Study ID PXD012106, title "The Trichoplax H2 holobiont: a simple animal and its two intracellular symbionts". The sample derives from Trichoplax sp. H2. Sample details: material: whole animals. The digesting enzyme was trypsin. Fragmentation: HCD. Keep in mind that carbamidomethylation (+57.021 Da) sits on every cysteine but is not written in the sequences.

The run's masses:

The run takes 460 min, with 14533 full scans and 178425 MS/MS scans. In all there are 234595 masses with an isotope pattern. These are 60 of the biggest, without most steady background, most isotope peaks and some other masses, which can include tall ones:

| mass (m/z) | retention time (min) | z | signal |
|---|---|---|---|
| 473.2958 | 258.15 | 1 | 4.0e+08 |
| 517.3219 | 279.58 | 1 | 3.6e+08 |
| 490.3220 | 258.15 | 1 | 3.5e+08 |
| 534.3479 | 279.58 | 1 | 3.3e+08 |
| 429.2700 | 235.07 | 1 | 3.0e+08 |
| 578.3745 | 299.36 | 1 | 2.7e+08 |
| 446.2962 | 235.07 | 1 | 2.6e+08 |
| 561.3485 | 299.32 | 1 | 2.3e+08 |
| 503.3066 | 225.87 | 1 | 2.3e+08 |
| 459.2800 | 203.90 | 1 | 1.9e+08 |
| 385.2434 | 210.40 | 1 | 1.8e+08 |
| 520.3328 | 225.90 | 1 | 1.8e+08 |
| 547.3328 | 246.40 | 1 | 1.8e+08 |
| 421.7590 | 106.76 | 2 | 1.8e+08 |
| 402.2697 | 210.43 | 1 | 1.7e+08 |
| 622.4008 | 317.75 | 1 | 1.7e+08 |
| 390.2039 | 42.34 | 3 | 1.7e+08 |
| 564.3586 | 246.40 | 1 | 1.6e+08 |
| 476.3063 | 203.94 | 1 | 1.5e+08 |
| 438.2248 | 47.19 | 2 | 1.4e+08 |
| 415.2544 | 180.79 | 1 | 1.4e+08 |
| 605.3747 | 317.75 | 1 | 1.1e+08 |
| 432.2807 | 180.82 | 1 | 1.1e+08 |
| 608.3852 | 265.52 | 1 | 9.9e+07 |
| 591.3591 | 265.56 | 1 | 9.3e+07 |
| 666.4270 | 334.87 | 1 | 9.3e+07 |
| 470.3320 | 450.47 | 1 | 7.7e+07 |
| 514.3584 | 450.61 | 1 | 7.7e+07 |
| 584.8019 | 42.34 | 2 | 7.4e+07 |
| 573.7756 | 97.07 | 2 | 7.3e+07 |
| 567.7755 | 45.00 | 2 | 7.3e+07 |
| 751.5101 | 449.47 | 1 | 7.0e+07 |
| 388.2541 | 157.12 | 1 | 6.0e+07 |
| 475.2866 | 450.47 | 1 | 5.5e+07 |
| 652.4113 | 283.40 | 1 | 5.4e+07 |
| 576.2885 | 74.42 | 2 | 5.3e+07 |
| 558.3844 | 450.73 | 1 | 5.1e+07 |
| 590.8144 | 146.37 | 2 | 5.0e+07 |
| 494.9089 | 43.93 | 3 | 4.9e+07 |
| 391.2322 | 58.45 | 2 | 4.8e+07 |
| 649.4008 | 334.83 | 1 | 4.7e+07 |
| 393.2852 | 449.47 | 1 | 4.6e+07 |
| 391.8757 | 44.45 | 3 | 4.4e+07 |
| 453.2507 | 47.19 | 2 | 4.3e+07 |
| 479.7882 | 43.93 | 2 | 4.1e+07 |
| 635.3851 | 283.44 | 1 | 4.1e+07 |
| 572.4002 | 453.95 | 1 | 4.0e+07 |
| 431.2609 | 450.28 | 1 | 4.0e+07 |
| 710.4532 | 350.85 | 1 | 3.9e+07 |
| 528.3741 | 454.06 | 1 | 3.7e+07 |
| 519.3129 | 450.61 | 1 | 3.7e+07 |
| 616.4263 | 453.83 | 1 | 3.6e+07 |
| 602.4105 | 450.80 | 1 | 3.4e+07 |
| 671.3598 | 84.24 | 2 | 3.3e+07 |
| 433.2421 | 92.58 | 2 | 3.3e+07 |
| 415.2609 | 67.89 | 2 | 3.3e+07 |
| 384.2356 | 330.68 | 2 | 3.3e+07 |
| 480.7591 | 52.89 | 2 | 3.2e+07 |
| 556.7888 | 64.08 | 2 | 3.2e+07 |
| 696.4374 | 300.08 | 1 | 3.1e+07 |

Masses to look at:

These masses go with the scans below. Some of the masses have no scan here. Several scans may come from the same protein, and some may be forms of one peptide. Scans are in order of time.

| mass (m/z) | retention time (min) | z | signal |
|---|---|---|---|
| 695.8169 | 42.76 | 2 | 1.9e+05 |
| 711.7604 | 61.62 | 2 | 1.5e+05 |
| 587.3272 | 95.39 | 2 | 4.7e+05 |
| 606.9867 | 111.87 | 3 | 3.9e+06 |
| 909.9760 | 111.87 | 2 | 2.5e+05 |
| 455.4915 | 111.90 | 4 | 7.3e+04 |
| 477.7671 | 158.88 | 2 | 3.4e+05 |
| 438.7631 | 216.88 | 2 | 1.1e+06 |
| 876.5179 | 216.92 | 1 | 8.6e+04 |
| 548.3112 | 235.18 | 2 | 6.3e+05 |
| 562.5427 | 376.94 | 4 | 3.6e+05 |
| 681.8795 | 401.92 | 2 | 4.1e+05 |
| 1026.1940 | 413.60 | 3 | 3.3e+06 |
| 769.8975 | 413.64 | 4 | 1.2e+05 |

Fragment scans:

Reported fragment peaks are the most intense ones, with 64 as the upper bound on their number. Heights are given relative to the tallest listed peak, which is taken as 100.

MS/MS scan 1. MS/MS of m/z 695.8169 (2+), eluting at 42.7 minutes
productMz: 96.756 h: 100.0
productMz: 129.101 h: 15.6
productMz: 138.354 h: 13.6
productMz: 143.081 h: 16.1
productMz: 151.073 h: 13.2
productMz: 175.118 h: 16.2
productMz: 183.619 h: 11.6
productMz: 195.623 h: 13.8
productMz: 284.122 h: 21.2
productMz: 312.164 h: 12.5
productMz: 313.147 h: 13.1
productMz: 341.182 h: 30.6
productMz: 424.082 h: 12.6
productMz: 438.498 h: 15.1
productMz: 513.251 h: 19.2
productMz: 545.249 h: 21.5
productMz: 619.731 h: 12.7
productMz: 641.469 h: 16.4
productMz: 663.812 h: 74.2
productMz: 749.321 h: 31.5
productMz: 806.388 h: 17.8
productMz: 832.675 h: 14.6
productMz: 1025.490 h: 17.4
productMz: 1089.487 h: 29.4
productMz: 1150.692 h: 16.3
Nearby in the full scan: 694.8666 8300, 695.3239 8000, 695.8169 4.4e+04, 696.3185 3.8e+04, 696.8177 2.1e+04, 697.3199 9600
Potential peptides: none found

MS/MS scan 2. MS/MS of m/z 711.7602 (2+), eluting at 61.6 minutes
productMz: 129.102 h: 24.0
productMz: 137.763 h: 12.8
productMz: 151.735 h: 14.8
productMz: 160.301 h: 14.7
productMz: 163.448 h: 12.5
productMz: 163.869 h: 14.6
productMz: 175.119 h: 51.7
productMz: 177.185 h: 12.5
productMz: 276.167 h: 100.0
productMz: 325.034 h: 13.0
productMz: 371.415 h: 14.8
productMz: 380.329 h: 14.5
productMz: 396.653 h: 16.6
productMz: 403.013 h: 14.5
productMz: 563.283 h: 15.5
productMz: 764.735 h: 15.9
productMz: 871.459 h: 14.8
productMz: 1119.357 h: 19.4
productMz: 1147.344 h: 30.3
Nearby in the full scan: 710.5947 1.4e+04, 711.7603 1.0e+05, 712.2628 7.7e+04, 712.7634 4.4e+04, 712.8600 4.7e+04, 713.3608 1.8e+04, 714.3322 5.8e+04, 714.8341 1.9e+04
Potential peptides: none found

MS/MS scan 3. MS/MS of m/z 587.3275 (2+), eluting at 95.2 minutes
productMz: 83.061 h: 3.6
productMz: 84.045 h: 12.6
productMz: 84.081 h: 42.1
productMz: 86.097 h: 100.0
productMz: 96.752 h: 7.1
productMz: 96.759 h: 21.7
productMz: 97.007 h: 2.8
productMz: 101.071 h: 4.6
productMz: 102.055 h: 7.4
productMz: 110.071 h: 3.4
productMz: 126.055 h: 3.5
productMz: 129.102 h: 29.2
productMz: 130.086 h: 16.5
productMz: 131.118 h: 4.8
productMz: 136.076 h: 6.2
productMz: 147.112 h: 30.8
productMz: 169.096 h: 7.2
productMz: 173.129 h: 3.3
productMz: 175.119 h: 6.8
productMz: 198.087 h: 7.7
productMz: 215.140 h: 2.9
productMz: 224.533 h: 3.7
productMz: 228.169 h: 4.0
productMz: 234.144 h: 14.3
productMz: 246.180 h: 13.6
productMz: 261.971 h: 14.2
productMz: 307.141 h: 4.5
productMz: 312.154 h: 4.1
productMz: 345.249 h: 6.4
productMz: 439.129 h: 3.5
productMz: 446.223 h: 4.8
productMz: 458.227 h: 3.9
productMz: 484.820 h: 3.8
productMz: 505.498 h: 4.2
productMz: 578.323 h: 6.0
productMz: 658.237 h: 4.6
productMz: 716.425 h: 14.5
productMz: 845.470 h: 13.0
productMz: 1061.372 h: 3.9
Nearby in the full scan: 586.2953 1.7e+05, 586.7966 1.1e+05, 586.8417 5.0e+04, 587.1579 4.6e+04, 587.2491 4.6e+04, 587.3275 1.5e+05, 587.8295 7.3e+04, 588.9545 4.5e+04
Potential peptides:
1. QSIENSAVVVK, probability 99%
Fragment ions: 86.097 is Imm-L/I | 84.081 is Imm-K-NH3 | 147.112 is y1 | 129.102 is y1-H2O | 130.086 is y1-NH3 | 716.425 is y7 | 246.180 is y2 | 845.470 is y8 | 84.045 is Imm-E-H2O | 198.087 is b2-H2O | 102.055 is Imm-E | 345.249 is y3 | 578.323 is prec-H2O 2+ | 101.071 is a1 | 312.154 is b3-NH3 | 228.169 is y2-H2O | 458.227 is b4

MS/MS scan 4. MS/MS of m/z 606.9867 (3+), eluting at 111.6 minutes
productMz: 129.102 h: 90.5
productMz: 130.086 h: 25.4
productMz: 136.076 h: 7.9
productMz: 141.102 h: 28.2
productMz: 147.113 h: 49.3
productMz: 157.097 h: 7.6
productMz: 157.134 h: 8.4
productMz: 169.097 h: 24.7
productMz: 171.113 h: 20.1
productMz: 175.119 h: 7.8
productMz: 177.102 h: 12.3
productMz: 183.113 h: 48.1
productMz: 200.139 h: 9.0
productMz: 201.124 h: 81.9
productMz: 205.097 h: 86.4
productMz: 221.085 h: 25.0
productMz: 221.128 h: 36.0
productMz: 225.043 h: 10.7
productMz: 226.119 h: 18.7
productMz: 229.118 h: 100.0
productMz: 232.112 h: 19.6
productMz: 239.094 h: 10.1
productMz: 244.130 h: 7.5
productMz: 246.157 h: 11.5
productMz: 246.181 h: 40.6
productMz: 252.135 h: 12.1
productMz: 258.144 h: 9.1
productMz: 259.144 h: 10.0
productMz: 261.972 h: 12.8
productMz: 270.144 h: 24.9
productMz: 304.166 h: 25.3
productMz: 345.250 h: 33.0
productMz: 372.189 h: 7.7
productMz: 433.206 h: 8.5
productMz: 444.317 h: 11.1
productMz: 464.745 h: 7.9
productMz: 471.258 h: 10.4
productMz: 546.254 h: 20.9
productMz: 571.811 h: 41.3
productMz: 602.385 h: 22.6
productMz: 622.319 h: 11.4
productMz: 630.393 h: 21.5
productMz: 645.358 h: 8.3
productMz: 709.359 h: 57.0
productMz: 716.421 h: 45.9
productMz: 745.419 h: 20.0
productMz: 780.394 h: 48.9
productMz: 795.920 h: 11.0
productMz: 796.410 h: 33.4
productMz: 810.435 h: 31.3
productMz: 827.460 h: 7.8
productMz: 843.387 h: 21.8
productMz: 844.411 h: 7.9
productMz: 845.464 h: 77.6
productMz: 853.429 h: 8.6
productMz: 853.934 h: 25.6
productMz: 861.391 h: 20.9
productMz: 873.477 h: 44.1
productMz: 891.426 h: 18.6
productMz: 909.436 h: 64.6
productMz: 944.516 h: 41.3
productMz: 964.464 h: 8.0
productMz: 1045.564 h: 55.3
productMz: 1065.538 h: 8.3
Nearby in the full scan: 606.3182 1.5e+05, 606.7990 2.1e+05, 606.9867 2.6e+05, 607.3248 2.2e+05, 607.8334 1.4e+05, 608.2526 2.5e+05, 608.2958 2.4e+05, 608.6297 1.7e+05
Relative to scan 3, the neutral mass is about 645.30 Da heavier. The peaks in common include that scan's y1, y2, y3, y7 and y8.
Potential peptides:
1. LDSSDKQSIENSAVVVK, probability 99%
Fragment ions: 229.118 is b2 | 129.102 is y1-H2O | 201.124 is a2 | 845.464 is y8 | 147.113 is y1 | 716.421 is y7 | 246.181 is y2 | 345.250 is y3 | 130.086 is y1-NH3 | 602.385 is y6 | 843.387 is b8-H2O | 861.391 is b8 | 444.317 is y4 | 795.920 is y15 2+ | 258.144 is SAV internal | 853.429 is y16 2+ | 827.460 is y8-H2O | 372.189 is DKQ internal
Looks chimeric with: APTAQDLQTIR [z=2] - 169.097 is b2 | 175.119 is y1 | 270.144 is b3 | 630.393 is y5 | 745.419 is y6 | 873.477 is y7 | 944.516 is y8 | 1045.564 is y9

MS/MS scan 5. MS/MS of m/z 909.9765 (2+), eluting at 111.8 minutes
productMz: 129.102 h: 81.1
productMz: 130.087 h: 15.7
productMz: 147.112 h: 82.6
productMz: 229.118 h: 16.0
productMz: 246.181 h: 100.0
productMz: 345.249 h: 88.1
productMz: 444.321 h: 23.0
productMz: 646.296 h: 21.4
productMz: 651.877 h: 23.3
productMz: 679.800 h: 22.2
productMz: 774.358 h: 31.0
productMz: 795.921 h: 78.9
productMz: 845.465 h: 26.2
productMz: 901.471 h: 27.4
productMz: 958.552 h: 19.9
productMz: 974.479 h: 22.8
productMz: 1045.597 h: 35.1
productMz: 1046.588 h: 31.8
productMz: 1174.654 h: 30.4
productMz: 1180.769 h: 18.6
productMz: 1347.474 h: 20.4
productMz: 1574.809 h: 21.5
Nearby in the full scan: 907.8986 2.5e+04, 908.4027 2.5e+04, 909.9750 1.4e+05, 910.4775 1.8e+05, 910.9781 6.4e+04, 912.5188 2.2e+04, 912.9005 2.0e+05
The same neutral mass as scan 4, in a different charge state and at about the same time. Shared peaks include that scan's b2, y1, y2, y3, y4, y8 and y15 2+.
Potential peptides:
1. LDSSDKQSIENSAVVVK, probability 99%
Fragment ions: 246.181 is y2 | 345.249 is y3 | 147.112 is y1 | 129.102 is y1-H2O | 795.921 is y15 2+ | 1045.597 is y10 | 774.358 is b7 | 901.471 is prec-NH3 2+ | 845.465 is y8 | 444.321 is y4 | 974.479 is b9 | 679.800 is b13-NH3 2+ | 646.296 is b6 | 958.552 is y9 | 229.118 is b2 | 130.087 is y1-NH3

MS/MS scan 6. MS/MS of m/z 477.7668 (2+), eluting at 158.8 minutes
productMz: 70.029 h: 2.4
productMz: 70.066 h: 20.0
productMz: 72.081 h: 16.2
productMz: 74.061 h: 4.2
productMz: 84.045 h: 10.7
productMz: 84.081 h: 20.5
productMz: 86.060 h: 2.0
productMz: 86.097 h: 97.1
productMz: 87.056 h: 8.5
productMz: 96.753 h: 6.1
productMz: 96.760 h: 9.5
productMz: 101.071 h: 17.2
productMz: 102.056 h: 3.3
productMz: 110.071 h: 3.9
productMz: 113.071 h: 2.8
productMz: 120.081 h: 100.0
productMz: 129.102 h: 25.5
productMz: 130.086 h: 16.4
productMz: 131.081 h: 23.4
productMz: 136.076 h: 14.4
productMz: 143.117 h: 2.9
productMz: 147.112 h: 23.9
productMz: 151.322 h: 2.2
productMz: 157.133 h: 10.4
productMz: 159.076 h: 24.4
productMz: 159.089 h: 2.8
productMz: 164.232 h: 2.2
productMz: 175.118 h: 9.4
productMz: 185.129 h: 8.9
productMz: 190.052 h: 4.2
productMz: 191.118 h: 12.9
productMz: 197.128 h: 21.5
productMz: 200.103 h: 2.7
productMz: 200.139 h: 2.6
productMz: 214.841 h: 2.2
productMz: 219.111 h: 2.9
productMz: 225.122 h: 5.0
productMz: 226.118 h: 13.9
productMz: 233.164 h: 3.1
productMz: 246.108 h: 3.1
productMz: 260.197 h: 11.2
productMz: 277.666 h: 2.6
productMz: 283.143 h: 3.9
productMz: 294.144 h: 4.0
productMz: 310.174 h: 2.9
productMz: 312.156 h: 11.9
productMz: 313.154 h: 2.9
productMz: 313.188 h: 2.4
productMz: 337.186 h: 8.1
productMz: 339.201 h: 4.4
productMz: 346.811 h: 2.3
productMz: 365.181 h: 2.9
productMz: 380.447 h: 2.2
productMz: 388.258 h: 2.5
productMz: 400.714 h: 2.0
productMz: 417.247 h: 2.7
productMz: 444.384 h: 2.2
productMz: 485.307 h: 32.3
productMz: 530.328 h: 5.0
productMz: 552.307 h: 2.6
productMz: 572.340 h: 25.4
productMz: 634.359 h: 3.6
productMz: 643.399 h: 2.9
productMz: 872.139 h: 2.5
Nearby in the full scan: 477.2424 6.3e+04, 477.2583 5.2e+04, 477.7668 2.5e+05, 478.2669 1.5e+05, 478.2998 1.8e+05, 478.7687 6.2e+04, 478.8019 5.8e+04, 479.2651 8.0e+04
Potential peptides:
1. [Gln->pyro-Glu]-QLSASPQLK, probability 99%
Fragment ions: 86.097 is Imm-L/I | 485.307 is y4 | 129.102 is y1-H2O | 572.340 is y5 | 159.076 is SA internal | 147.112 is y1 | 131.081 is SA-CO internal | 197.128 is a2 | 84.081 is Imm-K-NH3 | 70.066 is Imm-P | 101.071 is Imm-Q | 130.086 is y1-NH3 | 226.118 is PQ internal | 312.156 is b3 | 260.197 is y2 | 84.045 is a1 | 225.122 is b2 | 339.201 is PQL internal | 294.144 is b3-H2O | 246.108 is SAS internal | 365.181 is b4-H2O | 277.666 is y5-H2O 2+ | 388.258 is y3 | 313.188 is y6-H2O 2+

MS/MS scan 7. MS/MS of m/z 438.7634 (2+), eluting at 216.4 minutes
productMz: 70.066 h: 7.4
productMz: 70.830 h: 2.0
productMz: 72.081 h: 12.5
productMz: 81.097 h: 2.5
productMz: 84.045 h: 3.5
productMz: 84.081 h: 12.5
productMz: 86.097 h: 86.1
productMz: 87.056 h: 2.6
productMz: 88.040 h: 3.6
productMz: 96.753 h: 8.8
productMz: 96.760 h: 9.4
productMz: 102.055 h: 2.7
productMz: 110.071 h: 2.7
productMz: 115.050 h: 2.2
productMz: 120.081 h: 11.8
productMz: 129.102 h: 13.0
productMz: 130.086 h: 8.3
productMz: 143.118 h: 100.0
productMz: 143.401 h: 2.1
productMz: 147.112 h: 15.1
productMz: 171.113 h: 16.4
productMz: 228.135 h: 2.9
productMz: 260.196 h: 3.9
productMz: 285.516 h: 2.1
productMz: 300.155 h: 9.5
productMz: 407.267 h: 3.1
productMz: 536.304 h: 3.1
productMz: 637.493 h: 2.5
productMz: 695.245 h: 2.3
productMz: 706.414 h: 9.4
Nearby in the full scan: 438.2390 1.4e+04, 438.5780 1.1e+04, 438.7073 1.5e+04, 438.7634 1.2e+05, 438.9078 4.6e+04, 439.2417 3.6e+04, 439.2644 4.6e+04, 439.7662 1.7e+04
Potential peptides:
1. GLGLEFIK, probability 99%
Fragment ions: 143.118 is a2 | 86.097 is Imm-L/I | 171.113 is b2 | 147.112 is y1 | 129.102 is y1-H2O | 84.081 is Imm-K-NH3 | 120.081 is Imm-F | 300.155 is GLE internal | 706.414 is y6 | 130.086 is y1-NH3 | 260.196 is y2 | 84.045 is Imm-E-H2O | 407.267 is y3 | 536.304 is y4 | 228.135 is b3 | 102.055 is Imm-E

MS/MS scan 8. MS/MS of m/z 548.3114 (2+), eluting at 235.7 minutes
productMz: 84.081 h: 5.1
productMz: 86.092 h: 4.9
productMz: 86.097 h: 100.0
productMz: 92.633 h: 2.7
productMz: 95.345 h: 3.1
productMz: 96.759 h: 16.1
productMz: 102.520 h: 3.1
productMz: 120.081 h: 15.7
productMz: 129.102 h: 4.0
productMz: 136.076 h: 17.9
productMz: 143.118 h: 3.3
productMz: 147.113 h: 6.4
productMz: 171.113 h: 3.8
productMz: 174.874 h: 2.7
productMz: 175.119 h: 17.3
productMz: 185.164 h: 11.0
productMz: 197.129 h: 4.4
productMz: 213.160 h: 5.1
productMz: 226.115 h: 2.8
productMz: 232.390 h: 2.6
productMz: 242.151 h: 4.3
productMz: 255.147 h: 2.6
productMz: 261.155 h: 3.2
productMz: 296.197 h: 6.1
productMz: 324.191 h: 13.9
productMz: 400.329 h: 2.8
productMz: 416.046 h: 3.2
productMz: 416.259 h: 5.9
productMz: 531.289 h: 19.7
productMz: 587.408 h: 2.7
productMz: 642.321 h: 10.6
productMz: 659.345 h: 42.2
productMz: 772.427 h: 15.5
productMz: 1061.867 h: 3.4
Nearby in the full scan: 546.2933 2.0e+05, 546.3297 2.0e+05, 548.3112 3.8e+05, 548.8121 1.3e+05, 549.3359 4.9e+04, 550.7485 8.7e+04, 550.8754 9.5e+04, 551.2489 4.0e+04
Potential peptides:
1. [Gln->pyro-Glu]-QIVLQDQIR, probability 99%
Fragment ions: 86.097 is Imm-L/I | 659.345 is y5 | 531.289 is y4 | 175.119 is y1 | 772.427 is y6 | 324.191 is b3 | 185.164 is IV-CO internal | 642.321 is y5-NH3 | 296.197 is a3 | 416.259 is y3 | 213.160 is IV internal | 197.129 is a2 | 242.151 is LQ internal

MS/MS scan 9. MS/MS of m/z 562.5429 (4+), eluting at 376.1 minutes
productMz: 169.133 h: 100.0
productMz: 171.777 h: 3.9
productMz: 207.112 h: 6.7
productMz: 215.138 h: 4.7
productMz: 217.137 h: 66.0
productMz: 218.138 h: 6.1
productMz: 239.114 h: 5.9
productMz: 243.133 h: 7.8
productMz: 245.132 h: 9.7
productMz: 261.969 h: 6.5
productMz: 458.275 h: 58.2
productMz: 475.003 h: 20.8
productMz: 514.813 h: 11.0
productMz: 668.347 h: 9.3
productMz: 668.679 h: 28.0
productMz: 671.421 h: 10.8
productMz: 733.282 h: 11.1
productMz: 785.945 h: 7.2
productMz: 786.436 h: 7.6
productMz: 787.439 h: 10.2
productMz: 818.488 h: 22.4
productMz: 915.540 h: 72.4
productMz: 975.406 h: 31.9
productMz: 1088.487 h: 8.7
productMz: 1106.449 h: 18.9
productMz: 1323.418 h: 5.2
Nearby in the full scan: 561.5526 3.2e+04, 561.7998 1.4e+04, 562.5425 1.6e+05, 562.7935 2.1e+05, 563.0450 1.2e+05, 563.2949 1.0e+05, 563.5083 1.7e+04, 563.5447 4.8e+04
Potential peptides:
1. IMSDETHYLELPFGRPTLK, probability 90%
Fragment ions: 915.540 is y8 | 217.137 is a2 | 458.275 is y8 2+ | 818.488 is y7 | 514.813 is y9 2+ | 671.421 is y6 | 245.132 is b2 | 668.347 is y17 3+ | 243.133 is LE internal | 785.945 is y13 2+ | 218.138 is a2 M+1 | 239.114 is TH internal | 215.138 is TL internal

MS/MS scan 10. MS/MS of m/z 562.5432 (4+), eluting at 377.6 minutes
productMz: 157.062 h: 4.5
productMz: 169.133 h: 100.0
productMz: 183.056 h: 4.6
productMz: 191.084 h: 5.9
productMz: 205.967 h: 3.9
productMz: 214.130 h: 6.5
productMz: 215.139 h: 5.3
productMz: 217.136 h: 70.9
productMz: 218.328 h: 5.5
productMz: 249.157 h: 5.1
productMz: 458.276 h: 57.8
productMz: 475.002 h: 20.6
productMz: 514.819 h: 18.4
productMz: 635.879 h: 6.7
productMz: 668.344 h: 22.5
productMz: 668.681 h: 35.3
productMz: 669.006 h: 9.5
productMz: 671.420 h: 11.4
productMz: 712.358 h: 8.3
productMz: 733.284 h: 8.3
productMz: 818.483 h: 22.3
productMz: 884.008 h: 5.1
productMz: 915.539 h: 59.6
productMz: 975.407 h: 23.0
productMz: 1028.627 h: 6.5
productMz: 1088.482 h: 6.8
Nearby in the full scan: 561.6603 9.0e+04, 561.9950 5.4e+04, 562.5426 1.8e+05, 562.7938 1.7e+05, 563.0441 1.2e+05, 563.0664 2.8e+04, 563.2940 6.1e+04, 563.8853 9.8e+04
Same precursor as scan 9, but 2 min later. Shared peaks include that scan's y6, y7, y8, y8 2+, y9 2+ and y17 3+.
Potential peptides:
1. IMSDETHYLELPFGRPTLK, probability 90%
Fragment ions: 217.136 is a2 | 915.539 is y8 | 458.276 is y8 2+ | 668.681 is y17 3+ M+1 | 668.344 is y17 3+ | 818.483 is y7 | 514.819 is y9 2+ | 671.420 is y6 | 635.879 is y11 2+ | 1028.627 is y9 | 214.130 is GR internal | 215.139 is TL internal

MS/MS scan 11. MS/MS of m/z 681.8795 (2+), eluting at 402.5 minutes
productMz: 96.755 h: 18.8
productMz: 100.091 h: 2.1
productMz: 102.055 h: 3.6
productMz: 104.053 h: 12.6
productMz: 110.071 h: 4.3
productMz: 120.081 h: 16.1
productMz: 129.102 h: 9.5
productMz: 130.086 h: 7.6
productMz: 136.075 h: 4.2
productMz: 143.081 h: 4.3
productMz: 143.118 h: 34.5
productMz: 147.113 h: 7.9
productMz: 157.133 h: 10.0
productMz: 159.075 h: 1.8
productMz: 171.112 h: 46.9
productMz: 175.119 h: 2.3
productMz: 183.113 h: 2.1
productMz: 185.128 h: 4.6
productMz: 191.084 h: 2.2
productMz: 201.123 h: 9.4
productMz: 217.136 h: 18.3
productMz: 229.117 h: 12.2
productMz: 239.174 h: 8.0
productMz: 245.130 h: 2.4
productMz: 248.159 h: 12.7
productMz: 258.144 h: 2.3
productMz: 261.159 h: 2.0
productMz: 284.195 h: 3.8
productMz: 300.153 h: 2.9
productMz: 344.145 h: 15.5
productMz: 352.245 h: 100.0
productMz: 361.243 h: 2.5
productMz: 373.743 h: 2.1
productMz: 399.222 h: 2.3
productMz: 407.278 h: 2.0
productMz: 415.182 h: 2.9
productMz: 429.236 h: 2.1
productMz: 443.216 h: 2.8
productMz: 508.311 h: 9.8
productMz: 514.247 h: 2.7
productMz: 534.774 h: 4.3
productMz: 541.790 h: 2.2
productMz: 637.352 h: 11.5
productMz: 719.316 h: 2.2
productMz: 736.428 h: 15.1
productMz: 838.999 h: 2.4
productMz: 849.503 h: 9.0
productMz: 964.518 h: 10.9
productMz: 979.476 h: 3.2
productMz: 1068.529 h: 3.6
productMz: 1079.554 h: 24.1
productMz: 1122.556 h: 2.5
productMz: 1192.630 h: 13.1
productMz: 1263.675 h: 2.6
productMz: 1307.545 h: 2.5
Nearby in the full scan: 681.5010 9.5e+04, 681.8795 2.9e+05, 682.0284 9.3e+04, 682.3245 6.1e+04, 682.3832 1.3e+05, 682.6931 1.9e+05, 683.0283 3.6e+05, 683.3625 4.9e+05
Potential peptides:
1. VALDDIVEFLTK, probability 99%
Fragment ions: 171.112 is b2 | 143.118 is a2 | 1079.554 is y9 | 120.081 is Imm-F | 344.145 is LDD internal | 736.428 is y6 | 1192.630 is y10 | 248.159 is y2 | 229.117 is LD internal | 637.352 is y5 | 964.518 is y8 | 157.133 is AL-CO internal | 508.311 is y4 | 129.102 is y1-H2O | 201.123 is LD-CO internal | 849.503 is y7 | 147.113 is y1 | 130.086 is y1-NH3 | 185.128 is AL internal | 284.195 is b3 | 102.055 is Imm-E | 415.182 is ALDD internal | 300.153 is ALD internal | 514.247 is b5 | 1263.675 is y11 | 361.243 is y3 | 399.222 is b4 | 261.159 is FL internal

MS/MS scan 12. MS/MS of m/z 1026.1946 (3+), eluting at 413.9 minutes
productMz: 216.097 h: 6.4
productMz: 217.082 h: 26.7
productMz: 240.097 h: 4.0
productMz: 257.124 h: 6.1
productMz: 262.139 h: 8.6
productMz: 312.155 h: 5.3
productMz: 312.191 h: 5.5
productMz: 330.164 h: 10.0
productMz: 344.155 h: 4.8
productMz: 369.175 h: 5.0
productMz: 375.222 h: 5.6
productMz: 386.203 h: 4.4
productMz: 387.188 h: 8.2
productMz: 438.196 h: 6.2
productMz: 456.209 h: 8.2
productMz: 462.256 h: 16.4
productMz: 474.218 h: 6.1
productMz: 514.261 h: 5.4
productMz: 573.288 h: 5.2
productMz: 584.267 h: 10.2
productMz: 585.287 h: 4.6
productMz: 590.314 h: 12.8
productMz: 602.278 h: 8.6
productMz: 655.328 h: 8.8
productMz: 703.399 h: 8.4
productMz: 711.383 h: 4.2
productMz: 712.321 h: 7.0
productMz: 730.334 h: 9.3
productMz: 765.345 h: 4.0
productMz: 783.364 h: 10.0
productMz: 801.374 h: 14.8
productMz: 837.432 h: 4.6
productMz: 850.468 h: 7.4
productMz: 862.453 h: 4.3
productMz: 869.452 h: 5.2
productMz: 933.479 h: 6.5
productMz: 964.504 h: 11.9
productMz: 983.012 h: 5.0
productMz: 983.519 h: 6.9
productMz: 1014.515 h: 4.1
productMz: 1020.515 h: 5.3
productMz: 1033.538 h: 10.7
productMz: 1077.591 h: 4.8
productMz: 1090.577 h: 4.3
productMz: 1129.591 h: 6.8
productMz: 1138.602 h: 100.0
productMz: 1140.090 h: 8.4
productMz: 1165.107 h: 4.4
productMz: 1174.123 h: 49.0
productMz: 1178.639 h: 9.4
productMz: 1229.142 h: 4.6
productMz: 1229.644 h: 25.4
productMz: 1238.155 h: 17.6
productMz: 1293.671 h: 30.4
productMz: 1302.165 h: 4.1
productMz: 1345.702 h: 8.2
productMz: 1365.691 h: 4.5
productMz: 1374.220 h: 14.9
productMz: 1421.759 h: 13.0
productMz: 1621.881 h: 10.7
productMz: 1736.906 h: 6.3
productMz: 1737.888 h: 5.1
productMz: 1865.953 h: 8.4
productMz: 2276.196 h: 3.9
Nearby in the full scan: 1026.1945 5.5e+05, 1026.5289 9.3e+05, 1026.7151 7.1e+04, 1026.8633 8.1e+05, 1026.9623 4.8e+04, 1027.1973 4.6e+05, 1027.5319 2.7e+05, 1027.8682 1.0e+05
Potential peptides:
1. TDLGSQQAPLTVEDSIKDTLNFIQSLDK, probability 99%
Fragment ions: 1138.602 is y20 2+ | 1174.123 is y21 2+ | 1293.671 is y11 | 217.082 is b2 | 1229.644 is y22-NH3 2+ | 1238.155 is y22 2+ | 462.256 is y4 | 1374.220 is y25 2+ | 801.374 is b8 | 1421.759 is y12 | 590.314 is y5 | 964.504 is y8 | 1621.881 is y14 | 1033.538 is y18 2+ | 584.267 is b6-H2O | 330.164 is b3 | 783.364 is b8-H2O | 1178.639 is y10 | 730.334 is b7 | 655.328 is PLTVED internal | 262.139 is y2 | 602.278 is b6 | 703.399 is y6 | 1865.953 is y16 | 456.209 is b5-H2O | 387.188 is b4 | 1345.702 is y24 2+ | 850.468 is y7 | 712.321 is b7-H2O | 983.519 is y17 2+ M+1 | 1129.591 is y20-H2O 2+ | 933.479 is y16 2+ | 216.097 is SQ internal | 1736.906 is y15 | 257.124 is QQ internal | 474.218 is b5 | 375.222 is y3 | 312.191 is PLT internal | 312.155 is b3-H2O | 1020.515 is prec-NH3 3+ | 573.288 is y5-NH3 | 983.012 is y17 2+ | 369.175 is b4-H2O | 344.155 is SQQ internal | 1077.591 is y9 | 1229.142 is y22-H2O 2+ | 1365.691 is y25-NH3 2+ | 386.203 is LGSQ internal | 1165.107 is y21-H2O 2+ | 711.383 is y12 2+ | 2276.196 is y20

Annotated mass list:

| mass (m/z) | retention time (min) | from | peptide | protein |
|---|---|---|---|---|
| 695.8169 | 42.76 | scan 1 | unassigned | - |
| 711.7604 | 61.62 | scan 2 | unassigned | - |
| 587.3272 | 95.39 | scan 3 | QSIENSAVVVK | Uncharacterized protein (B3RWR1) |
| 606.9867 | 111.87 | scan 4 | LDSSDKQSIENSAVVVK | Uncharacterized protein (B3RWR1) |
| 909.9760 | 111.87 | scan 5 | LDSSDKQSIENSAVVVK | Uncharacterized protein (B3RWR1) |
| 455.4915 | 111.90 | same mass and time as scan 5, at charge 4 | LDSSDKQSIENSAVVVK | Uncharacterized protein (B3RWR1) |
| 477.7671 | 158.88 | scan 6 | [Gln->pyro-Glu]-QLSASPQLK | Uncharacterized protein (B3RWR1) |
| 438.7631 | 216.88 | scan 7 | GLGLEFIK | Uncharacterized protein (B3RWR1) |
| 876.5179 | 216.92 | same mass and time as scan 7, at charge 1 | GLGLEFIK | Uncharacterized protein (B3RWR1) |
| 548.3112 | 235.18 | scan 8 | [Gln->pyro-Glu]-QIVLQDQIR | Plasminogen receptor (KT) (B3S3Z4) |
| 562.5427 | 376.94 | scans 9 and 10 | IMSDETHYLELPFGRPTLK | Plasminogen receptor (KT) (B3S3Z4) |
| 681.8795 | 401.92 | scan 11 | VALDDIVEFLTK | 6-phosphofructo-2-kinase domain-containing protein (B3RUK8) |
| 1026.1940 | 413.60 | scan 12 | TDLGSQQAPLTVEDSIKDTLNFIQSLDK | Uncharacterized protein (B3RWR1) |
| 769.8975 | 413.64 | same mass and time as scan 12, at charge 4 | TDLGSQQAPLTVEDSIKDTLNFIQSLDK | Uncharacterized protein (B3RWR1) |

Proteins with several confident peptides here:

- Scans 3, 4, 5, 6, 7 and 12: 5 peptides of Uncharacterized protein (TRIADDRAFT_56846, B3RWR1, Trichoplax adhaerens). These scans cover residues 17-33, 65-81 and 202-229 of its 245 residues.
- Scans 8, 9 and 10: 2 peptides of Plasminogen receptor (KT) (TRIADDRAFT_58898, B3S3Z4, Trichoplax adhaerens). These scans cover residues 35-43 and 117-135 of its 147 residues.